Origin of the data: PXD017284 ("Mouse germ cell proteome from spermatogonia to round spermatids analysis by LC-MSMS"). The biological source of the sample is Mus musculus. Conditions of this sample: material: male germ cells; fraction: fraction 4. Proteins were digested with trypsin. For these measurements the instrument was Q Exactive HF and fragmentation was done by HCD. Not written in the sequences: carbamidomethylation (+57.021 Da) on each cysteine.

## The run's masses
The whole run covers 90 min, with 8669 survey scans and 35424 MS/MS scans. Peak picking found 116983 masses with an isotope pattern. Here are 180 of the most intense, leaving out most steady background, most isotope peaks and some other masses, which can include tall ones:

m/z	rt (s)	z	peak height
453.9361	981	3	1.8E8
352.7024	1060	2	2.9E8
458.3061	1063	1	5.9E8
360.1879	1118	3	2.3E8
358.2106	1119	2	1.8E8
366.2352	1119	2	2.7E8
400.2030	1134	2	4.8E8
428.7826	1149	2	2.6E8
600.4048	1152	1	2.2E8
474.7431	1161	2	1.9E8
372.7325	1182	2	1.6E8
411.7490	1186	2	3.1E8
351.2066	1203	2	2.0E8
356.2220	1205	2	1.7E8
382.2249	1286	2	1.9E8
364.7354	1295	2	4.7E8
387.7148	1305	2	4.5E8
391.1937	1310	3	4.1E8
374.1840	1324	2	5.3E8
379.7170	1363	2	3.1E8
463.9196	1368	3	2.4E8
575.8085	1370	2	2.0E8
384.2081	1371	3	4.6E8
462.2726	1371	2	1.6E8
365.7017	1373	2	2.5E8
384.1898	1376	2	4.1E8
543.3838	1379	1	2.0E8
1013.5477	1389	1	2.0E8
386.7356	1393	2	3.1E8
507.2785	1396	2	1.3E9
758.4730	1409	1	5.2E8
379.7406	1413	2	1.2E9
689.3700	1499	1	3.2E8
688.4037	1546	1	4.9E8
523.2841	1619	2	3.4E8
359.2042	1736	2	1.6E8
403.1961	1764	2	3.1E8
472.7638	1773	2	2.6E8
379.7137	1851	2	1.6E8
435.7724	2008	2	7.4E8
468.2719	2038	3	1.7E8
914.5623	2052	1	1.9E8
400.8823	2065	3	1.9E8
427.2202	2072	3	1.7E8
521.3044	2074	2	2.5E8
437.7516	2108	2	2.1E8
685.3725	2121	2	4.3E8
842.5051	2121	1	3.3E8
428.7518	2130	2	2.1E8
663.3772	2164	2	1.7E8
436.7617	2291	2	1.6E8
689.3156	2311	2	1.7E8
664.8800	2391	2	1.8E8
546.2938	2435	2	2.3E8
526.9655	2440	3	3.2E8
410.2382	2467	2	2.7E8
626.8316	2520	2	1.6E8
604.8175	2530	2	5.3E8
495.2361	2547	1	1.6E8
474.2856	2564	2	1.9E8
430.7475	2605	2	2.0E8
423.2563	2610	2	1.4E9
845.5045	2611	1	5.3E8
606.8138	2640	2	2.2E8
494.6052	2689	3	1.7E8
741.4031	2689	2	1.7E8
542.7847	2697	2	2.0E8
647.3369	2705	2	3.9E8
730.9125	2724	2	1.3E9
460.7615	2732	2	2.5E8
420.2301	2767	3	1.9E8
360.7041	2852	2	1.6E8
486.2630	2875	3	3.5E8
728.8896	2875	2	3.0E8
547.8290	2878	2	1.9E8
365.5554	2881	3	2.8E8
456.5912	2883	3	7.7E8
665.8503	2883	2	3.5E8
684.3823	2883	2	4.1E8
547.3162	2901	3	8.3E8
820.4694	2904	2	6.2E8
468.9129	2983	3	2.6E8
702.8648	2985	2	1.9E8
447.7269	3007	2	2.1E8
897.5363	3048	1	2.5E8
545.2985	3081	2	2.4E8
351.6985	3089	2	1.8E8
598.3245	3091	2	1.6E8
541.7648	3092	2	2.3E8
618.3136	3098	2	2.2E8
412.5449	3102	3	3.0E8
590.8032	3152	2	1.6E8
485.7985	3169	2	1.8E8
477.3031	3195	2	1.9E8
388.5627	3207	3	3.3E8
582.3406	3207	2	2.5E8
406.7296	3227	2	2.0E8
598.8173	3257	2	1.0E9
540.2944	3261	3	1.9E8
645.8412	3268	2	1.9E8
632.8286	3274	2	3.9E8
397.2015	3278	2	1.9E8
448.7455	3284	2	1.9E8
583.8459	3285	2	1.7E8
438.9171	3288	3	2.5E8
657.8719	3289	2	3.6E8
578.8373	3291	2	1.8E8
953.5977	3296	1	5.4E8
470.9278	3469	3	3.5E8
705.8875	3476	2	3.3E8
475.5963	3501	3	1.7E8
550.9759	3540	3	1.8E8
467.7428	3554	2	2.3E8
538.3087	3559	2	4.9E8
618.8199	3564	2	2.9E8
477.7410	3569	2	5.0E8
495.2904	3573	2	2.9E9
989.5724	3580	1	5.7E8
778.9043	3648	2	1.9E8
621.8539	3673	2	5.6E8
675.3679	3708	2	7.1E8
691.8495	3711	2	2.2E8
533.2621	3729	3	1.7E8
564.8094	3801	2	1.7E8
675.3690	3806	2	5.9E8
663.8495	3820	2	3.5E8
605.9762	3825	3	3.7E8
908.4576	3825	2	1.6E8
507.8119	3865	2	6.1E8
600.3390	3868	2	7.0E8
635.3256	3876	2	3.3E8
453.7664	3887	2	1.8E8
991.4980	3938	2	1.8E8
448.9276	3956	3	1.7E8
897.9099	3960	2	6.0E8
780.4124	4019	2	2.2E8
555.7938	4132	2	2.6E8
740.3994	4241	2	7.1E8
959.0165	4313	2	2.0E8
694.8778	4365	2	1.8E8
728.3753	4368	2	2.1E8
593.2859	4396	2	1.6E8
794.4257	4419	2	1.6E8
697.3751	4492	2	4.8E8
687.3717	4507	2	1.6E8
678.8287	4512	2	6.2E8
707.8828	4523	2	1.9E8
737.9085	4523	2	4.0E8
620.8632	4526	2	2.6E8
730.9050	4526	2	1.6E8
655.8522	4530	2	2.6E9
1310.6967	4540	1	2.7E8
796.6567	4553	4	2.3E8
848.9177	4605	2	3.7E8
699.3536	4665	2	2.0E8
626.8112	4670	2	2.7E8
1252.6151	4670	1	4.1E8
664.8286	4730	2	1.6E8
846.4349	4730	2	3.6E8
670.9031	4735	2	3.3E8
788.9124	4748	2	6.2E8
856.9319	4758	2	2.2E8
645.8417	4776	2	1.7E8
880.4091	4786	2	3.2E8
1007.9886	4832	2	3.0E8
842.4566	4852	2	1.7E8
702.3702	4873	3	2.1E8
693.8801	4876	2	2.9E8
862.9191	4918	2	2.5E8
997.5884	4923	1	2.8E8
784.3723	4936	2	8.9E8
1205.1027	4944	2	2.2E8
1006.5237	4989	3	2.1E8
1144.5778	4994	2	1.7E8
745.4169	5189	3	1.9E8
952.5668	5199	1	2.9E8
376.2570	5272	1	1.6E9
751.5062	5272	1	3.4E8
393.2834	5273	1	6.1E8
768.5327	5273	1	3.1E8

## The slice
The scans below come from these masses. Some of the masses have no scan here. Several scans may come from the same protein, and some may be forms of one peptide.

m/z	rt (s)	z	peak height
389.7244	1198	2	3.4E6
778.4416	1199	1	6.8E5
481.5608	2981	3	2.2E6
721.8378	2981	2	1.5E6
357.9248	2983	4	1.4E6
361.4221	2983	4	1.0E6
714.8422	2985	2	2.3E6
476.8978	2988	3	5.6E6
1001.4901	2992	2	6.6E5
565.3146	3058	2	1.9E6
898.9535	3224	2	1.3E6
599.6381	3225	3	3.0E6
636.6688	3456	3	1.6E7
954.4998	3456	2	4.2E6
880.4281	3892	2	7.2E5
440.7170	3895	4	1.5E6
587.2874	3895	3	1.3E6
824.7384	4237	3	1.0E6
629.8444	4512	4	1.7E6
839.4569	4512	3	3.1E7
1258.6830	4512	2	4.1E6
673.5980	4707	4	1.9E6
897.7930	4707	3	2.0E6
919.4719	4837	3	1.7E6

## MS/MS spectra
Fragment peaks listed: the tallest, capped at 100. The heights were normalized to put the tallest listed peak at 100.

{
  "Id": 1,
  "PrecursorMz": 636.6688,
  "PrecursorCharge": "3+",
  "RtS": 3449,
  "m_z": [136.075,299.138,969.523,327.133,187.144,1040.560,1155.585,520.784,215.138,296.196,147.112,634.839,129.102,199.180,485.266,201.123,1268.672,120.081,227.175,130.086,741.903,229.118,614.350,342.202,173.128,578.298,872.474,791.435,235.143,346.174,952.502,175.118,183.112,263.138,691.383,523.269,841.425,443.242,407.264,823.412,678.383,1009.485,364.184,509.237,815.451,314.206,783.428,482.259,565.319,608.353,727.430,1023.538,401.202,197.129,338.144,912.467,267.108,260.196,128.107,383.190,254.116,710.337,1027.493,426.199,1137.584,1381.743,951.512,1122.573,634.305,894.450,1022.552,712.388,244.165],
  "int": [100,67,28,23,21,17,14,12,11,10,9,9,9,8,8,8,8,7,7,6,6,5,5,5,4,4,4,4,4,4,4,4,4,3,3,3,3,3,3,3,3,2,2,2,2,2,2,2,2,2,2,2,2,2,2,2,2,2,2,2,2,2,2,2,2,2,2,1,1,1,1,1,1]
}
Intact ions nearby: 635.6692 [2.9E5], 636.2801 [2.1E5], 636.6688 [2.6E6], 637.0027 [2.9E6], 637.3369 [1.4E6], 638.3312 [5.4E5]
Proposed peptide: YYVTIIDAPGHRDFIK (secure, 99%)
Annotated peaks: y1+ = 147.112, y2+ = 260.196, y3+ = 407.264, y5+ = 678.383, y6+ = 815.451, y7+ = 872.474, y8+ = 969.523, y8++ = 485.266, y9+ = 1040.560, y9++ = 520.784, y10+ = 1155.585, y10++ = 578.298, y11+ = 1268.672, y11++ = 634.839, y12+ = 1381.743, y12++ = 691.383, y13++ = 741.903, y14++ = 791.435, b2+ = 327.133, b3+ = 426.199, y1-H2O+ = 129.102, y1-NH3+ = 130.086, y8-H2O+ = 951.512, y8-NH3+ = 952.502, y9-H2O+ = 1022.552, y9-NH3+ = 1023.538, y10-H2O+ = 1137.584, b4-H2O+ = 509.237, a2+ = 299.138, int(VT-CO) = 173.128, int(VT-H2O) = 183.112, int(TI-CO) = 187.144, int(TI-H2O) = 197.129, int(II-CO) = 199.180, int(VT) = 201.123, int(TI) = 215.138, int(II) = 227.175, int(ID) = 229.118, int(YV-CO) = 235.143, int(YV) = 263.138, int(VTI-H2O) = 296.196, int(VTI) = 314.206, int(IID) = 342.202, int(YVT-H2O) = 346.174, int(YVT) = 364.184, int(PGHRDF) = 710.337, imm. F = 120.081, imm. Y = 136.075

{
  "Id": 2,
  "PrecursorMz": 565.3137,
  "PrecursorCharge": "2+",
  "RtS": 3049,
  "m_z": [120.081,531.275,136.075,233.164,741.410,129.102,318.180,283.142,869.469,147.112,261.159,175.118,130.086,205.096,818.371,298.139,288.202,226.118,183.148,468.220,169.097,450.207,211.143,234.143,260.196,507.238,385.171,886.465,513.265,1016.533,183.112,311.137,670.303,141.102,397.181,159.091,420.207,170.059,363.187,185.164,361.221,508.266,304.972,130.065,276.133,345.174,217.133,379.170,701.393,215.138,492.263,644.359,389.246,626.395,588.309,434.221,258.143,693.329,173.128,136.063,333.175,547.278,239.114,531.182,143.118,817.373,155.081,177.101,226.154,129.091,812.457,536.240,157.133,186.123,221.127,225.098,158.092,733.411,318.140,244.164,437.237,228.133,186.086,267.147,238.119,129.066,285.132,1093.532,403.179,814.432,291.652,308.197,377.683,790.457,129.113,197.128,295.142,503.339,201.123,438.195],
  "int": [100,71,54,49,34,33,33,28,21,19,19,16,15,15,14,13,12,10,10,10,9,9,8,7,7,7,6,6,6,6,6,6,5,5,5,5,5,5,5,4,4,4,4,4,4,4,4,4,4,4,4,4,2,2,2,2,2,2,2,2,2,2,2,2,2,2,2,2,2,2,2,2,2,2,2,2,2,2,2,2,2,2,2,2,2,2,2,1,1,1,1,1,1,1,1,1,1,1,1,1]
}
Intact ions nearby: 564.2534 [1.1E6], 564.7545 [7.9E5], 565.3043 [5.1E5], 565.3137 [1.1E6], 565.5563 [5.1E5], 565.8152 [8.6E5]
Proposed peptide: IFGAPLPAESK (secure, 99%)
Annotated peaks: y1+ = 147.112, y2+ = 234.143, y3+ = 363.187, y4+ = 434.221, y5+ = 531.275, y6+ = 644.359, y7+ = 741.410, y9+ = 869.469, y10+ = 1016.533, b2+ = 261.159, b3+ = 318.180, y1-H2O+ = 129.102, y1-NH3+ = 130.086, y3-H2O+ = 345.174, y5-H2O+ = 513.265, a2+ = 233.164, int(GA) = 129.066, int(AP-CO) = 141.102, int(AP) = 169.097, int(FG-CO) = 177.101, int(PL-CO) = 183.148, int(FG) = 205.096, int(PL) = 211.143, int(GAP) = 226.118, int(FGA) = 276.133, int(PAE) = 298.139, int(PLP) = 308.197, int(PAES) = 385.171, imm. F = 120.081
Apparently also in the isolation window: YFFYSSGEK (2+, m/z 564.25): b2+ = 311.137, y3+ = 333.175, y4+ = 420.207, y5+ = 507.238, y6+ = 670.303, y7+ = 817.373

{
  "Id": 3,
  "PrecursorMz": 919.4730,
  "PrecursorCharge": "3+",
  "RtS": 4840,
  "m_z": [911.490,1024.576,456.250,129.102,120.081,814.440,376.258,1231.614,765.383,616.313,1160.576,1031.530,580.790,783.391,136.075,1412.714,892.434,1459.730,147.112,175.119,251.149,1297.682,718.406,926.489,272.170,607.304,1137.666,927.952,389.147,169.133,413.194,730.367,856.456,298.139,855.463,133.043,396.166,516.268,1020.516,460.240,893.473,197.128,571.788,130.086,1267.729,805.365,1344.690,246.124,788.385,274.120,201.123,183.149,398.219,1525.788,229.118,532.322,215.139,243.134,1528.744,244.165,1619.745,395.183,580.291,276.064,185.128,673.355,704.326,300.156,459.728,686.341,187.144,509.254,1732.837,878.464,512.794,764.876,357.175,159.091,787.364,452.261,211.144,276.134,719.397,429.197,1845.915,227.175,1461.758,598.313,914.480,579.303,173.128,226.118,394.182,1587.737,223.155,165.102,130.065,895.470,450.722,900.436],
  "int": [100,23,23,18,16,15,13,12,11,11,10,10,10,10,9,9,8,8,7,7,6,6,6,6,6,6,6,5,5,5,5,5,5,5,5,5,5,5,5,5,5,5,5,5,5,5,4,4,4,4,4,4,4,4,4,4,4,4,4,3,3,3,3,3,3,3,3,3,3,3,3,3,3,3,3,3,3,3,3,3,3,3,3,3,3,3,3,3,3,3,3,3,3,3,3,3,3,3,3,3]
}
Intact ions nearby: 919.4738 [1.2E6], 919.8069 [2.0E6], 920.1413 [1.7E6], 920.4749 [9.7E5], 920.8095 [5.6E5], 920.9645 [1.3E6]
Proposed peptide: KDGSASGTTLLEALDCILPPTRPTDK (secure, 99%)
Annotated peaks: y1+ = 147.112, y4+ = 460.240, y7+ = 814.440, y8+ = 911.490, y8++ = 456.250, y9+ = 1024.576, y9++ = 512.794, y10+ = 1137.666, y11+ = 1297.682, y12+ = 1412.714, y13+ = 1525.788, b8+ = 704.326, b9+ = 805.365, b10++ = 459.728, b11+ = 1031.530, b11++ = 516.268, b12+ = 1160.576, b12++ = 580.790, b13+ = 1231.614, b13++ = 616.313, b14+ = 1344.690, b15+ = 1459.730, b15++ = 730.367, b16+ = 1619.745, b17+ = 1732.837, b18+ = 1845.915, b20++ = 1020.516, y1-H2O+ = 129.102, y1-NH3+ = 130.086, y5-NH3++ = 300.156, y8-H2O+ = 893.473, b2-H2O+ = 226.118, b9-H2O+ = 787.364, b9-H2O++ = 394.182, b10-H2O+ = 900.436, b10-H2O++ = 450.722, b12-H2O++ = 571.788, b13-H2O++ = 607.304, int(LP-CO) = 183.149, int(AL) = 185.128, int(TL-CO) = 187.144, int(TL-H2O) = 197.128, int(LD-CO) = 201.123, int(LP) = 211.144, int(TL) = 215.139, int(LL) = 227.175, int(LD) = 229.118, int(LE) = 243.134, int(CI-CO) = 246.124, int(CI) = 274.120, int(DC) = 276.064, int(LDC) = 389.147, int(EALD) = 429.197, int(PPTR) = 452.261, imm. C(cam) = 133.043

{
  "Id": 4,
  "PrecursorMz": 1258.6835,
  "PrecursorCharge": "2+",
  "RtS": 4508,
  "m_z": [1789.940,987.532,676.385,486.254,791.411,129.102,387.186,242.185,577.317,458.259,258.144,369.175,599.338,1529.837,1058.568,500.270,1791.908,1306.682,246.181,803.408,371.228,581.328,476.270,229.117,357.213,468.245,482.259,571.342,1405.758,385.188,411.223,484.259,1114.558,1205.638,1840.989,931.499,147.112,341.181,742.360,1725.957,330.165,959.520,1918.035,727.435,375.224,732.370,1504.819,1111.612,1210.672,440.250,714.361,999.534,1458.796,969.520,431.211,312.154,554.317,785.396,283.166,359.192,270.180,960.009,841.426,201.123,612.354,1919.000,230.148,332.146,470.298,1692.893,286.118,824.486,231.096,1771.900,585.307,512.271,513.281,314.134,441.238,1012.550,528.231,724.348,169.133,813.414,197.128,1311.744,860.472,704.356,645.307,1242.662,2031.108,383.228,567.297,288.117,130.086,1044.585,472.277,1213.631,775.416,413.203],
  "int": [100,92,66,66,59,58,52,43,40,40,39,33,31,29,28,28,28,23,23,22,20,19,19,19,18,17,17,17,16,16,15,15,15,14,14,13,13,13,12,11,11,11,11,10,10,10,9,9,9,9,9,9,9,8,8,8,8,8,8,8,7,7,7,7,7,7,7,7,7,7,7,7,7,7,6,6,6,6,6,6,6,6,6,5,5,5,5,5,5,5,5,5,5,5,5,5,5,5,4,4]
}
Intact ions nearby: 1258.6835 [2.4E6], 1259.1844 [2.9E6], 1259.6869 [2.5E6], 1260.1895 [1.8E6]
Proposed peptide: VETGVLKPGMVVTFAPVN(deam)VTTEVK (secure, 99%)
Annotated peaks: y1+ = 147.112, y2+ = 246.181, y3+ = 375.224, y4+ = 476.270, y5+ = 577.317, y6+ = 676.385, y7+ = 791.411, y9+ = 987.532, y10+ = 1058.568, y11+ = 1205.638, y12+ = 1306.682, y13+ = 1405.758, y14+ = 1504.819, y16+ = 1692.893, y17+ = 1789.940, y18+ = 1918.035, y18++ = 959.520, y19+ = 2031.108, b2+ = 229.117, b3+ = 330.165, b4+ = 387.186, b5+ = 486.254, b6+ = 599.338, b7+ = 727.435, b8+ = 824.486, b10+ = 1012.550, b11+ = 1111.612, b12+ = 1210.672, b14+ = 1458.796, b15+ = 1529.837, b17+ = 1725.957, b18+ = 1840.989, y1-H2O+ = 129.102, y1-NH3+ = 130.086, y3-H2O+ = 357.213, y4-H2O+ = 458.259, y9-H2O+ = 969.520, b3-H2O+ = 312.154, b4-H2O+ = 369.175, b5-H2O+ = 468.245, b6-H2O+ = 581.328, a2+ = 201.123, a4+ = 359.192, a6+ = 571.342, int(PV-CO) = 169.133, int(PV) = 197.128, int(ET) = 231.096, int(LK) = 242.185, int(TGV) = 258.144, int(GVL) = 270.180, int(PGM) = 286.118, int(ETG) = 288.117, int(TTE-H2O) = 314.134, int(TTE) = 332.146, int(TGVL) = 371.228, int(PGMV) = 385.188, int(PVN(deam)V) = 411.223, int(VTTE) = 431.211, int(PGMVV) = 484.259, int(PVN(deam)VT) = 512.271, int(PGMVVT) = 585.307

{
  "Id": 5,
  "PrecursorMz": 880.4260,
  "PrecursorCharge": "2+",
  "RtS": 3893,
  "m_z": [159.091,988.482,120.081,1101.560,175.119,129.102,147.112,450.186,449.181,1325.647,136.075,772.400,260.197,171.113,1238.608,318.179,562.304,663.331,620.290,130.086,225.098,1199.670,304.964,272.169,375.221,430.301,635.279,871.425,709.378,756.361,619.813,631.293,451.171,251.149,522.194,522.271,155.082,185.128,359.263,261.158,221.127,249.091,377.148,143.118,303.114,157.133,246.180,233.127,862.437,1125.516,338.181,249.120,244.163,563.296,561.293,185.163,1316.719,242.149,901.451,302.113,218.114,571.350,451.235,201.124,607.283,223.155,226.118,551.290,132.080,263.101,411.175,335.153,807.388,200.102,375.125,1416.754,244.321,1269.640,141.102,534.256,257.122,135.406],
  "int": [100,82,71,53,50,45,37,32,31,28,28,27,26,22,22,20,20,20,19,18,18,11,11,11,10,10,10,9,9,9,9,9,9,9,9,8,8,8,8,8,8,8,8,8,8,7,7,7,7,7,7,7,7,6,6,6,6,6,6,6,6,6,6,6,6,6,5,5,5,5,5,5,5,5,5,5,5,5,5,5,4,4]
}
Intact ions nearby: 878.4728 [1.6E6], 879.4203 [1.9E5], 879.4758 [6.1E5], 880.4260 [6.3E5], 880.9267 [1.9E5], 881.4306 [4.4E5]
Proposed peptide: FTWSHLSEHLAFER (secure, 99%)
Annotated peaks: y1+ = 175.119, y3+ = 451.235, y4+ = 522.271, y6+ = 772.400, y7+ = 901.451, y8+ = 988.482, y9+ = 1101.560, y9++ = 551.290, y11+ = 1325.647, y11++ = 663.331, y12++ = 756.361, b2+ = 249.120, b9+ = 1125.516, b10+ = 1238.608, b10++ = 619.813, a2+ = 221.127, precursor-H2O++ = 871.425, int(LA-CO) = 157.133, int(LA) = 185.128, int(LS) = 201.124, int(HL-CO) = 223.155, int(SH) = 225.098, int(HL) = 251.149, int(SHL) = 338.181, int(WSH) = 411.175, imm. F = 120.081, imm. W = 159.091

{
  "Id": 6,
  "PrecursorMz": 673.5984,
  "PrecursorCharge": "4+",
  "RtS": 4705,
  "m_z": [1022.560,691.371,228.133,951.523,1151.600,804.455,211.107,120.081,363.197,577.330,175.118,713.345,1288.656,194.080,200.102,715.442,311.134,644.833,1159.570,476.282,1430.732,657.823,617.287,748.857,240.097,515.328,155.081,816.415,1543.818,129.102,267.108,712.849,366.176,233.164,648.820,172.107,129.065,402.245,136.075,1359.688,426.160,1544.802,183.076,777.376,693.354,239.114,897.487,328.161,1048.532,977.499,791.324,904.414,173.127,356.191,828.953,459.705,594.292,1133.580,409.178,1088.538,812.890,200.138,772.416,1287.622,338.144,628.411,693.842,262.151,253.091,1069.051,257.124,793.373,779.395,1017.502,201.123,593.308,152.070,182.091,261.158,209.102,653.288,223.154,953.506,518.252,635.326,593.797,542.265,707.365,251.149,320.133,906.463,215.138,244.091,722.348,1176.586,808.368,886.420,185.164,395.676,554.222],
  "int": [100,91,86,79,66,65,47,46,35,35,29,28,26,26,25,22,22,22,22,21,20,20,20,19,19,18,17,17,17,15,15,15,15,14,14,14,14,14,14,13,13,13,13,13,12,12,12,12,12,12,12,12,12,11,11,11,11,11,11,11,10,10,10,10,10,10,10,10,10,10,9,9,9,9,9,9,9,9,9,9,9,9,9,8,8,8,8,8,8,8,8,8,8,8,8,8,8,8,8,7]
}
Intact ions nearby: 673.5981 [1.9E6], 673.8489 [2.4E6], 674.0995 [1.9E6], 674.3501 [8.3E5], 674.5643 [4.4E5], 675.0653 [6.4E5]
Proposed peptide: VQQAQDLDHIIAAHEAFLNTITSR (secure, 99%)
Annotated peaks: y1+ = 175.118, y2+ = 262.151, y3+ = 363.197, y4+ = 476.282, y5+ = 577.330, y6+ = 691.371, y7+ = 804.455, y8+ = 951.523, y9+ = 1022.560, y10+ = 1151.600, y11+ = 1288.656, y11++ = 644.833, y12+ = 1359.688, y13+ = 1430.732, y14+ = 1543.818, y14++ = 772.416, y15++ = 828.953, y16++ = 897.487, y19++ = 1069.051, y21+++ = 779.395, b2+ = 228.133, b3+ = 356.191, b2-NH3+ = 211.107, b6-NH3+ = 653.288, b13-H2O++ = 693.354, a2+ = 200.138, int(QA-CO) = 172.107, int(QA) = 200.102, int(AH) = 209.102, int(TI) = 215.138, int(HI-CO) = 223.154, int(FL-CO) = 233.164, int(HE-CO) = 239.114, int(QD) = 244.091, int(HI) = 251.149, int(DH) = 253.091, int(QQ) = 257.124, int(FL) = 261.158, int(HE) = 267.108, int(AHE-H2O) = 320.133, int(QQA) = 328.161, int(AHE) = 338.144, int(LDH) = 366.176, int(AAHE) = 409.178, imm. F = 120.081

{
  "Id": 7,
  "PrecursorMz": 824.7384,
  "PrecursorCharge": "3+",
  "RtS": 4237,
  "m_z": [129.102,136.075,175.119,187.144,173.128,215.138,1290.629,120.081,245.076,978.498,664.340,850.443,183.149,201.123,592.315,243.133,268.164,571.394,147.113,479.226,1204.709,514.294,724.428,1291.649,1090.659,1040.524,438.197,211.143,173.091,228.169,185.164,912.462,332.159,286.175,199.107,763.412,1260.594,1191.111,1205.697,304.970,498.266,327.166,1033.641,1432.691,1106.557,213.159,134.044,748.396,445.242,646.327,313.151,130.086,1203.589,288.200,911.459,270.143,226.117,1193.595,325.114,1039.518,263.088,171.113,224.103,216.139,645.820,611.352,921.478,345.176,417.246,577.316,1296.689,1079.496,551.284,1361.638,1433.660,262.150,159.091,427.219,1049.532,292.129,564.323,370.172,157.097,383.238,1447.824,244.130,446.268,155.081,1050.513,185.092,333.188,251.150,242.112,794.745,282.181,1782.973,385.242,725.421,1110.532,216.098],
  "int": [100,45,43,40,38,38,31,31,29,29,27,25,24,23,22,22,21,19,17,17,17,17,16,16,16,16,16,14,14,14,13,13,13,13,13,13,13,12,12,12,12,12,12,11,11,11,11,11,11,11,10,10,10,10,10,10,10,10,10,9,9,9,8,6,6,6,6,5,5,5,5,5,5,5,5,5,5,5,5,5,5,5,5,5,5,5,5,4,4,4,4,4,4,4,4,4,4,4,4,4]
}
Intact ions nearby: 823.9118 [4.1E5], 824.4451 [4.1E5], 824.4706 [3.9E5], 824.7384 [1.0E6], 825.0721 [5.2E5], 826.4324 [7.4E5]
Proposed peptide: ATLVESSTSGFTPSGAGASVSMIASR selected as M+1 (probable, 90%)
Annotated peaks: y1+ = 175.119, y2+ = 262.150, y3+ = 333.188, y4+ = 446.268, y5+ = 577.316, y6+ = 664.340, y7+ = 763.412, y8+ = 850.443, y9+ = 921.478, y10+ = 978.498, y11+ = 1049.532, y12+ = 1106.557, y13+ = 1193.595, y14+ = 1290.629, y14++ = 645.820, b2+ = 173.091, b3+ = 286.175, b4+ = 385.242, b5+ = 514.294, y6-H2O+ = 646.327, b2-H2O+ = 155.081, b3-H2O+ = 268.164, b13-H2O+ = 1260.594, int(SGA) = 216.098, int(PSG-H2O) = 224.103, int(PSG) = 242.112, int(SGF) = 292.129, int(PSGA) = 313.151, int(ASVS) = 345.176, int(PSGAG) = 370.172, imm. F = 120.081

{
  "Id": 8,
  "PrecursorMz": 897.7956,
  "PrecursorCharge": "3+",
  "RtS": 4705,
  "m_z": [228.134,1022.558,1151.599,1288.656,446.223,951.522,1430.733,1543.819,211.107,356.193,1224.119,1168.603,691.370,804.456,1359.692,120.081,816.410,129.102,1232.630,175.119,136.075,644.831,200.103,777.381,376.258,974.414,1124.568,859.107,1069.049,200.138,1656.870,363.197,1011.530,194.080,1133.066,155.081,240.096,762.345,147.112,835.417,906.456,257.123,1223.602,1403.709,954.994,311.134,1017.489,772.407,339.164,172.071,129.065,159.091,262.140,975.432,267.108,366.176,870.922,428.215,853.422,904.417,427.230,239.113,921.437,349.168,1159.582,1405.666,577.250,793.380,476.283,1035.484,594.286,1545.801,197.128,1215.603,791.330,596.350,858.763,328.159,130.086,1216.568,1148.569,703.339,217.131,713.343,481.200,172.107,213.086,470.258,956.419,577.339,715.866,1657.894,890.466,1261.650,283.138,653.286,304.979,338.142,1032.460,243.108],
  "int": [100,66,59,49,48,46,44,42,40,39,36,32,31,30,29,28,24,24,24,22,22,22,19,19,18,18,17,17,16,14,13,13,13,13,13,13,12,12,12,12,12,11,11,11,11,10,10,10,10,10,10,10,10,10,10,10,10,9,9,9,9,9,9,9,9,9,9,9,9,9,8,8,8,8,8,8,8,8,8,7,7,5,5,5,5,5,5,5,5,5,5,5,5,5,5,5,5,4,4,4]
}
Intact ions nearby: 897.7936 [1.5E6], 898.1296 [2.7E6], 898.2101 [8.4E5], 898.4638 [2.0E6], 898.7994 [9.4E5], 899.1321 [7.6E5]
The same neutral mass as scan 6, in a different charge state and at about the same time. The peaks in common include scan 6's y10+, y11+, y11++, y12+, y13+, y14+, y14++ and y19++.
Proposed peptide: VQQAQDLDHIIAAHEAFLNTITSR (secure, 99%)
Annotated peaks: y1+ = 175.119, y3+ = 363.197, y4+ = 476.283, y5+ = 577.339, y6+ = 691.370, y7+ = 804.456, y8+ = 951.522, y9+ = 1022.558, y10+ = 1151.599, y11+ = 1288.656, y11++ = 644.831, y12+ = 1359.692, y13+ = 1430.733, y13++ = 715.866, y14+ = 1543.819, y14++ = 772.407, y17++ = 954.994, y18++ = 1011.530, y19++ = 1069.049, y20++ = 1133.066, y21++ = 1168.603, y22++ = 1232.630, b2+ = 228.134, b3+ = 356.193, b4+ = 427.230, b9+ = 1035.484, b10+ = 1148.569, b11+ = 1261.650, b13+ = 1403.709, b15++ = 835.417, b16++ = 870.922, b22++ = 1215.603, y20-NH3++ = 1124.568, y21-H2O++ = 1159.582, y22-NH3++ = 1224.119, b2-NH3+ = 211.107, b3-NH3+ = 339.164, b6-NH3+ = 653.286, b9-H2O+ = 1017.489, a2+ = 200.138, int(QA-CO) = 172.107, int(QA) = 200.103, int(HE-CO) = 239.113, int(QQ) = 257.123, int(HE) = 267.108, int(QQA) = 328.159, int(AHE) = 338.142, int(LDH) = 366.176, int(AQDL) = 428.215, int(DLDH) = 481.200, imm. F = 120.081

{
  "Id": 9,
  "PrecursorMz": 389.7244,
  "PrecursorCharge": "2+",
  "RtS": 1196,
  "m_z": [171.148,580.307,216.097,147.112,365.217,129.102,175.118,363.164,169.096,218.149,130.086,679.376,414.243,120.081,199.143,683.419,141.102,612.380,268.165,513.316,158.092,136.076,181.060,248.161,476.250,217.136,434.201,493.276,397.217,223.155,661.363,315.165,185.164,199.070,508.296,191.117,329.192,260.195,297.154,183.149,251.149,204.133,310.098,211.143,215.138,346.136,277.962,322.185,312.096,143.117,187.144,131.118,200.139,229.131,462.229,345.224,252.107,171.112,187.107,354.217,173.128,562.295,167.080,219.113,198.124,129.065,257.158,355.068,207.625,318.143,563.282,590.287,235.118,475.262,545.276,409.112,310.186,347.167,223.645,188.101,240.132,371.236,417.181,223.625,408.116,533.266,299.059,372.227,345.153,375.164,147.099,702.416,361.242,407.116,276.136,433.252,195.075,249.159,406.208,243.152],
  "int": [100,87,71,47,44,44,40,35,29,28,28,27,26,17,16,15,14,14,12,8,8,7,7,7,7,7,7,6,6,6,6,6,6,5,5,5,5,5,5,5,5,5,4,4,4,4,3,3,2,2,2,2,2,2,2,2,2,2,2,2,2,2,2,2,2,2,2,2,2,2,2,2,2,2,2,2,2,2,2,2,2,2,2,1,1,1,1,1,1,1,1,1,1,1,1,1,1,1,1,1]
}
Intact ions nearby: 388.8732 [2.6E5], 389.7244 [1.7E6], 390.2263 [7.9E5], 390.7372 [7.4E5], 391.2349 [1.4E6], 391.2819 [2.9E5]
Proposed peptide: VVSQFAK (secure, 99%)
Annotated peaks: y1+ = 147.112, y2+ = 218.149, y3+ = 365.217, y4+ = 493.276, y5+ = 580.307, y6+ = 679.376, b2+ = 199.143, y1-H2O+ = 129.102, y1-NH3+ = 130.086, y2-H2O+ = 200.139, y4-H2O+ = 475.262, y4-NH3+ = 476.250, y5-H2O+ = 562.295, y5-NH3+ = 563.282, y6-H2O+ = 661.363, b3-H2O+ = 268.165, a2+ = 171.148, int(VS-H2O) = 169.096, int(VS) = 187.107, int(SQ-CO) = 188.101, int(FA-CO) = 191.117, int(SQ) = 216.097, int(FA) = 219.113, int(QF) = 276.136, int(VSQ-H2O) = 297.154, int(VSQ) = 315.165, int(SQF-H2O) = 345.153, int(QFA) = 347.167, int(SQF) = 363.164, int(SQFA) = 434.201, imm. F = 120.081

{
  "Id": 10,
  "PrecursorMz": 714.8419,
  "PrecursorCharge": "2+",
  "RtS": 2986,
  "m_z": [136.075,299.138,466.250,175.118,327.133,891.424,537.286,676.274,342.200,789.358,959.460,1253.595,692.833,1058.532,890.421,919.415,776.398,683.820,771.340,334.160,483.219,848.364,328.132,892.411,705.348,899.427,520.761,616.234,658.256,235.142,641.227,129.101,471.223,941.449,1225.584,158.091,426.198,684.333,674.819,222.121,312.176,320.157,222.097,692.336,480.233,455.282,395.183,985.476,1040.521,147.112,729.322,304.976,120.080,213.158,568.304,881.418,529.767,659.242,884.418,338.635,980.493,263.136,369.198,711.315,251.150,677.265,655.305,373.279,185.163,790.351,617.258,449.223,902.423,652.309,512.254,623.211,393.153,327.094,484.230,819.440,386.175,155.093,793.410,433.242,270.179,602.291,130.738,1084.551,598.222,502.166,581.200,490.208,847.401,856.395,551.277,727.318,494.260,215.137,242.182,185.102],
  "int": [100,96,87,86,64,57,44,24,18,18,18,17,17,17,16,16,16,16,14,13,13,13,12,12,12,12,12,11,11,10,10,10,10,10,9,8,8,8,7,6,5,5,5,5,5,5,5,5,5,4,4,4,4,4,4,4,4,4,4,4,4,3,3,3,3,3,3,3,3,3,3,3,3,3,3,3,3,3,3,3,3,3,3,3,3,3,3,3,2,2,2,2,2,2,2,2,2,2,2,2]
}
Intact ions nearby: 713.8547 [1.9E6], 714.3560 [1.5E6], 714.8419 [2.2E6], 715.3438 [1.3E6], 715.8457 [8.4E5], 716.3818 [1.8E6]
Compared with scan 1, the neutral mass is about 479.32 Da lighter. Recurring here: scan 1's b2+ and b3+. Moved by the same mass, divided by the ion's charge: that scan's y10+ to 676.274 (y6+ here), y10++ to 338.635 (y6++ here), y11+ to 789.358 (y7+ here), y11++ to 395.183 (y7++ here).
Proposed peptide: YYVTIIDAPGHR and an aluminium ion in place of three protons (+23.958 Da), position not fixed by the fragments (probable, 90%)
Annotated peaks: y1+ = 175.118, y2+ = 312.176, y3+ = 369.198, y4+ = 466.250, y5+ = 537.286, y6+ = 676.274, y6++ = 338.635, y7+ = 789.358, y7++ = 395.183, b2+ = 327.133, b3+ = 426.198, b7+ = 892.411, y1-NH3+ = 158.091, y4-NH3+ = 449.223, y6-H2O+ = 658.256, y6-NH3+ = 659.242, y7-H2O+ = 771.340, y7-H2O++ = 386.175, y8-H2O+ = 884.418, y9-H2O+ = 985.476, y10-H2O+ = 1084.551, a2+ = 299.138, int(TI) = 215.137, int(YV-CO) = 235.142, int(YV) = 263.136, imm. Y = 136.075

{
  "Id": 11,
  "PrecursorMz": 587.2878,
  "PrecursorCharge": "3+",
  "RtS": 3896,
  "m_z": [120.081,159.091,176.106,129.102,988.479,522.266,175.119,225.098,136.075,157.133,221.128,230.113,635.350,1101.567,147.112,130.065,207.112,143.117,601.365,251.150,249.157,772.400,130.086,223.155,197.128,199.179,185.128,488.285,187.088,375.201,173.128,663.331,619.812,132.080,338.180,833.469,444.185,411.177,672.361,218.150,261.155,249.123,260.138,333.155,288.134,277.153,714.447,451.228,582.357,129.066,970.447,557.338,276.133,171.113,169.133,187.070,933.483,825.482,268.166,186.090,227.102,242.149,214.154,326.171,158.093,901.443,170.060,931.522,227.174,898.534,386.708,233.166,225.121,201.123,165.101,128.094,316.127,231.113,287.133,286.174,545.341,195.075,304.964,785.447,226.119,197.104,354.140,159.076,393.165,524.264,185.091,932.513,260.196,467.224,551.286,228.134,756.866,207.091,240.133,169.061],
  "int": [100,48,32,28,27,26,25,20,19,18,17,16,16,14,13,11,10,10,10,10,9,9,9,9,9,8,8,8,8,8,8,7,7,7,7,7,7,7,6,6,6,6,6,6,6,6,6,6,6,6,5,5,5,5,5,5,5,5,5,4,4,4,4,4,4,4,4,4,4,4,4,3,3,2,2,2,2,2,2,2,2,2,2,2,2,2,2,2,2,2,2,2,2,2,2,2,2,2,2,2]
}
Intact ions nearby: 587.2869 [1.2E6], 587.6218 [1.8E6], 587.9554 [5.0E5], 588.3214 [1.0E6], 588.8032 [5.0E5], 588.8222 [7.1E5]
Same neutral mass as scan 5, at another charge and at about the same time. The peaks in common include scan 5's y1+, y3+, y4+, y7+, y8+, y9+, y9++ and y11++.
Proposed peptide: FTWSHLSEHLAFER (secure, 99%)
Annotated peaks: y1+ = 175.119, y3+ = 451.228, y3++ = 226.119, y4+ = 522.266, y5+ = 635.350, y6++ = 386.708, y7+ = 901.443, y8+ = 988.479, y9+ = 1101.567, y9++ = 551.286, y11++ = 663.331, b2+ = 249.123, y1-NH3+ = 158.093, y2-NH3+ = 287.133, b2-H2O+ = 231.113, b8-H2O+ = 970.447, a2+ = 221.128, int(SHL) = 338.180, int(SEH) = 354.140, int(WSH-H2O) = 393.165, int(WSH) = 411.177, int(HLSE) = 467.224, int(WSHL) = 524.264, imm. F = 120.081, imm. W = 159.091

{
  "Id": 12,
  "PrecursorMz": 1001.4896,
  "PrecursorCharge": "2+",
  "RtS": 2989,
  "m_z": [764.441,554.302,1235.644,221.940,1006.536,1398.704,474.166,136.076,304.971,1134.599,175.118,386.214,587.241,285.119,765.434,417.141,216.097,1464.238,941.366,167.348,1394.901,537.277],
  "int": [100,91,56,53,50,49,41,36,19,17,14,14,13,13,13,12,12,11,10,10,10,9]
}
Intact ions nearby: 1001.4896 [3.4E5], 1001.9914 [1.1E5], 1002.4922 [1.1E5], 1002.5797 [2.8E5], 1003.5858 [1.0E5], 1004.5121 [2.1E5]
Proposed peptide: QSSMGLYTQNQPLPAGGPR (secure, 99%)
Annotated peaks: y1+ = 175.118, y4+ = 386.214, y6+ = 554.302, y8+ = 764.441, y10+ = 1006.536, y11+ = 1134.599, y12+ = 1235.644, y13+ = 1398.704, b2+ = 216.097, y6-NH3+ = 537.277, b3-H2O+ = 285.119, b4-NH3+ = 417.141, b5-NH3+ = 474.166, b6-NH3+ = 587.241, imm. Y = 136.076

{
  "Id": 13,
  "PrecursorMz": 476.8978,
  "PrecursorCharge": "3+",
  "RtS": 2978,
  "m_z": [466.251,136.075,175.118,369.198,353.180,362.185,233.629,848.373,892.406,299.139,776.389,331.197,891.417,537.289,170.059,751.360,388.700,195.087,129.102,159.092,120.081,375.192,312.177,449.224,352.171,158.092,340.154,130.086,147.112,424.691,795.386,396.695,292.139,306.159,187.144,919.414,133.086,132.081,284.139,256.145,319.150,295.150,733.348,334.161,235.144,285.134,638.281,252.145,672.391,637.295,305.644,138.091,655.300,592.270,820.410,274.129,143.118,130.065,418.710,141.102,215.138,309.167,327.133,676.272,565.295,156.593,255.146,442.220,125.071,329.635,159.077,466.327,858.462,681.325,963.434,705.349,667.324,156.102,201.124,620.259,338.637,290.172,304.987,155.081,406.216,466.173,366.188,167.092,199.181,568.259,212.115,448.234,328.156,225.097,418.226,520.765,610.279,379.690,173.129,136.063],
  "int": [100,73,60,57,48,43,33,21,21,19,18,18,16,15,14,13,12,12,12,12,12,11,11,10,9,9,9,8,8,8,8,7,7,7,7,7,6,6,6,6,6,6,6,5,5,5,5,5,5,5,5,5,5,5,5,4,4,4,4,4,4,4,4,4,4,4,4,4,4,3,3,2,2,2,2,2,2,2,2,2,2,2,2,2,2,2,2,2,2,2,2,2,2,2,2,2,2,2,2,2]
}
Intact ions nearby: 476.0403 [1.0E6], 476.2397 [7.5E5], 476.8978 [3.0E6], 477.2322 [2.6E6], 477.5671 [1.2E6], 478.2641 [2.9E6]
Same neutral mass as scan 10, at another charge and at about the same time. The peaks in common include that scan's b7+, y1+, y2+, y3+, y4+, y5+, y6+ and y6++.
Proposed peptide: YYVTIIDAPGHR and an aluminium ion in place of three protons (+23.958 Da), position not fixed by the fragments (probable, 90%)
Annotated peaks: y1+ = 175.118, y2+ = 312.177, y2++ = 156.593, y3+ = 369.198, y4+ = 466.251, y4++ = 233.629, y5+ = 537.289, y6+ = 676.272, y6++ = 338.637, b2+ = 327.133, b7+ = 892.406, b8+ = 963.434, y1-NH3+ = 158.092, y2-NH3+ = 295.150, y3-NH3+ = 352.171, y4-NH3+ = 449.224, y6-H2O++ = 329.635, a2+ = 299.139, int(PG) = 155.081, int(GH-CO) = 167.092, int(VT-CO) = 173.129, int(TI-CO) = 187.144, int(GH) = 195.087, int(VT) = 201.124, int(TI) = 215.138, int(PGH) = 292.139, imm. Y = 136.075

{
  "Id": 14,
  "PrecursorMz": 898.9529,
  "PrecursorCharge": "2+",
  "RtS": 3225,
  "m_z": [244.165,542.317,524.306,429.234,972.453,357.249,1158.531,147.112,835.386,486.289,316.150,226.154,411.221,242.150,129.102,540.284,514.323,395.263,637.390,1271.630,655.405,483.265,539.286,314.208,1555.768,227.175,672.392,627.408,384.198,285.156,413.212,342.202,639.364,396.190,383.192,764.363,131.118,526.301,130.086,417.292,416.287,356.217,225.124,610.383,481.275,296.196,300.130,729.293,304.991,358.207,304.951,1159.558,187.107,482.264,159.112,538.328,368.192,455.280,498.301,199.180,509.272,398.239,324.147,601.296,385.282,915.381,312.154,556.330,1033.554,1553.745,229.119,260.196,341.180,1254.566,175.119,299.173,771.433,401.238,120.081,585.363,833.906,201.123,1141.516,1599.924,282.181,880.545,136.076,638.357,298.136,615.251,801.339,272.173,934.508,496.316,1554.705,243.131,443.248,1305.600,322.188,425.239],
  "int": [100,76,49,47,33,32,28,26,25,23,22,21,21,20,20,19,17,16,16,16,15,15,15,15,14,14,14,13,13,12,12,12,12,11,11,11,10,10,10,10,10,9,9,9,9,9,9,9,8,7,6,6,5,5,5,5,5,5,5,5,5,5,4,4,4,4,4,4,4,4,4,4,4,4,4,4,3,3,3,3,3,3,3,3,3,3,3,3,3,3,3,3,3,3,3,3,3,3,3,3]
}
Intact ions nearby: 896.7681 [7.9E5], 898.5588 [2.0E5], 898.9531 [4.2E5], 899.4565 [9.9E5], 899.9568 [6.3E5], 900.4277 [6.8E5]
Proposed peptide: IQGNLLWHAYQDNPK (secure, 99%)
Annotated peaks: y1+ = 147.112, y2+ = 244.165, y3+ = 358.207, y5+ = 601.296, y6+ = 764.363, y7+ = 835.386, y8+ = 972.453, y9+ = 1158.531, y10+ = 1271.630, y13+ = 1555.768, b2+ = 242.150, b3+ = 299.173, b4+ = 413.212, b5+ = 526.301, b9+ = 1033.554, b13+ = 1553.745, y1-H2O+ = 129.102, y1-NH3+ = 130.086, y2-H2O+ = 226.154, y3-NH3+ = 341.180, y9-NH3+ = 1141.516, y10-NH3+ = 1254.566, y14-NH3++ = 833.906, b2-NH3+ = 225.124, b4-NH3+ = 396.190, b5-NH3+ = 509.272, a5+ = 498.301, int(GNL) = 285.156, int(QGN) = 300.130, int(GNLL) = 398.239, imm. Y = 136.076

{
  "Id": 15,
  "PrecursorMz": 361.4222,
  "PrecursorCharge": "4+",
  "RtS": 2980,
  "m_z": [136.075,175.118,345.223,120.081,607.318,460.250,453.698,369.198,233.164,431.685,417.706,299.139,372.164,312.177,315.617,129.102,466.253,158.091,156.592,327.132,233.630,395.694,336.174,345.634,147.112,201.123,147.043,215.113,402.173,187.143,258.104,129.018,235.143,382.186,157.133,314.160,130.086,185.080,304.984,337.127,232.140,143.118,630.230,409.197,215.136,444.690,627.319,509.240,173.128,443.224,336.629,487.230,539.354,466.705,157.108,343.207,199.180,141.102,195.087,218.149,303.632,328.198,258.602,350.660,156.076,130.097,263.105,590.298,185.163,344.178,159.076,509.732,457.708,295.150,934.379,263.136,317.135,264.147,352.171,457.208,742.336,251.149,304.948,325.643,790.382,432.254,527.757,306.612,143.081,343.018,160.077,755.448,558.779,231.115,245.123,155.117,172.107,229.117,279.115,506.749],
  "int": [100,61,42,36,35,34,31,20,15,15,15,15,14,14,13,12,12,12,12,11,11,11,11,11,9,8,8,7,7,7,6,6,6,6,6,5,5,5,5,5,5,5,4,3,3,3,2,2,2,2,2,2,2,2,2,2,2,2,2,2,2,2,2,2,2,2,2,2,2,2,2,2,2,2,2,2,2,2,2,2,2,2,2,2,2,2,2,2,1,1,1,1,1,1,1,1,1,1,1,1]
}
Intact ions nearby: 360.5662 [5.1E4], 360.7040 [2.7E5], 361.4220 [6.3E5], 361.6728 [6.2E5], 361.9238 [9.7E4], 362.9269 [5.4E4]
Relative to scan 13, the neutral mass is about 13.99 Da heavier. Shared peaks include that scan's b2+, y1+, y2+, y2++, y3+, y4+ and y4++. Shifted by that mass, divided by the ion's charge: that scan's y6++ to 345.634.
Proposed peptide: YYVTIIDAPGHR, carrying a calcium ion in place of two protons (+37.947 Da) at an undetermined site (probable, 90%)
Annotated peaks: y1+ = 175.118, y2+ = 312.177, y2++ = 156.592, y3+ = 369.198, y4+ = 466.253, y4++ = 233.630, y6++ = 345.634, y7++ = 402.173, y9++ = 509.240, y10++ = 558.779, b2+ = 327.132, y1-H2O+ = 157.108, y1-NH3+ = 158.091, y2-NH3+ = 295.150, y3-NH3+ = 352.171, y6-H2O++ = 336.629, a2+ = 299.139, imm. Y = 136.075

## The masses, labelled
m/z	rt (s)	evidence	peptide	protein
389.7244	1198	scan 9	VVSQFAK	Mipep
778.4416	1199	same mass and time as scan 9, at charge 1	VVSQFAK	Mipep
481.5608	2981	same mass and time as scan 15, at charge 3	YYVTIIDAPGHR with a calcium ion in place of two protons (+37.947 Da); the site is not settled	Eef1a1
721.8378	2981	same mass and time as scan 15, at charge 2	YYVTIIDAPGHR, carrying a calcium ion in place of two protons (+37.947 Da) at an undetermined site	Eef1a1
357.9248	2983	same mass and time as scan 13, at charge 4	YYVTIIDAPGHR + an aluminium ion in place of three protons (+23.958 Da) (site open)	Eef1a1
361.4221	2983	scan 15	YYVTIIDAPGHR, carrying a calcium ion in place of two protons (+37.947 Da) at an undetermined site	Eef1a1
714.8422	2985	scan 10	YYVTIIDAPGHR with an aluminium ion in place of three protons (+23.958 Da) (unlocalised)	Eef1a1
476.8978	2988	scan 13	YYVTIIDAPGHR + an aluminium ion in place of three protons (+23.958 Da) (site open)	Eef1a1
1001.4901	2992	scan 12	QSSMGLYTQNQPLPAGGPR	Med12
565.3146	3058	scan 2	IFGAPLPAESK	Abt1
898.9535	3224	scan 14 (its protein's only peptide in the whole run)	IQGNLLWHAYQDNPK	Haus5 (rests on one peptide)
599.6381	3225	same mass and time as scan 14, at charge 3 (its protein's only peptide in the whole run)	IQGNLLWHAYQDNPK	Haus5 (rests on one peptide)
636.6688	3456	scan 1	YYVTIIDAPGHRDFIK	Eef1a1
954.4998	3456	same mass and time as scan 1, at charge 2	YYVTIIDAPGHRDFIK	Eef1a1
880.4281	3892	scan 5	FTWSHLSEHLAFER	Abt1
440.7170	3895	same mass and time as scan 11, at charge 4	FTWSHLSEHLAFER	Abt1
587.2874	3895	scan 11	FTWSHLSEHLAFER	Abt1
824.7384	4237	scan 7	ATLVESSTSGFTPSGAGASVSMIASR selected as M+1	Nasp
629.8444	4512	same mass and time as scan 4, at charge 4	VETGVLKPGMVVTFAPVN(deam)VTTEVK	Eef1a1
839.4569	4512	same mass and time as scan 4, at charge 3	VETGVLKPGMVVTFAPVN(deam)VTTEVK	Eef1a1
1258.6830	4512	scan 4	VETGVLKPGMVVTFAPVN(deam)VTTEVK	Eef1a1
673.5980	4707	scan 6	VQQAQDLDHIIAAHEAFLNTITSR	Tubgcp3
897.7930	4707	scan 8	VQQAQDLDHIIAAHEAFLNTITSR	Tubgcp3
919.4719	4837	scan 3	KDGSASGTTLLEALDCILPPTRPTDK	Eef1a1

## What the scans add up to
- Scans 1, 3, 4, 10, 13 and 15: 4 peptides of Elongation factor 1-alpha 1 (Eef1a1, P10126). These scans cover residues 85-100, 219-244 and 267-290 of its 462 residues.
- Scans 2, 5 and 11: 2 peptides of Activator of basal transcription 1 (Abt1, Q9QYL7). These scans cover residues 154-167 and 256-266 of its 269 residues.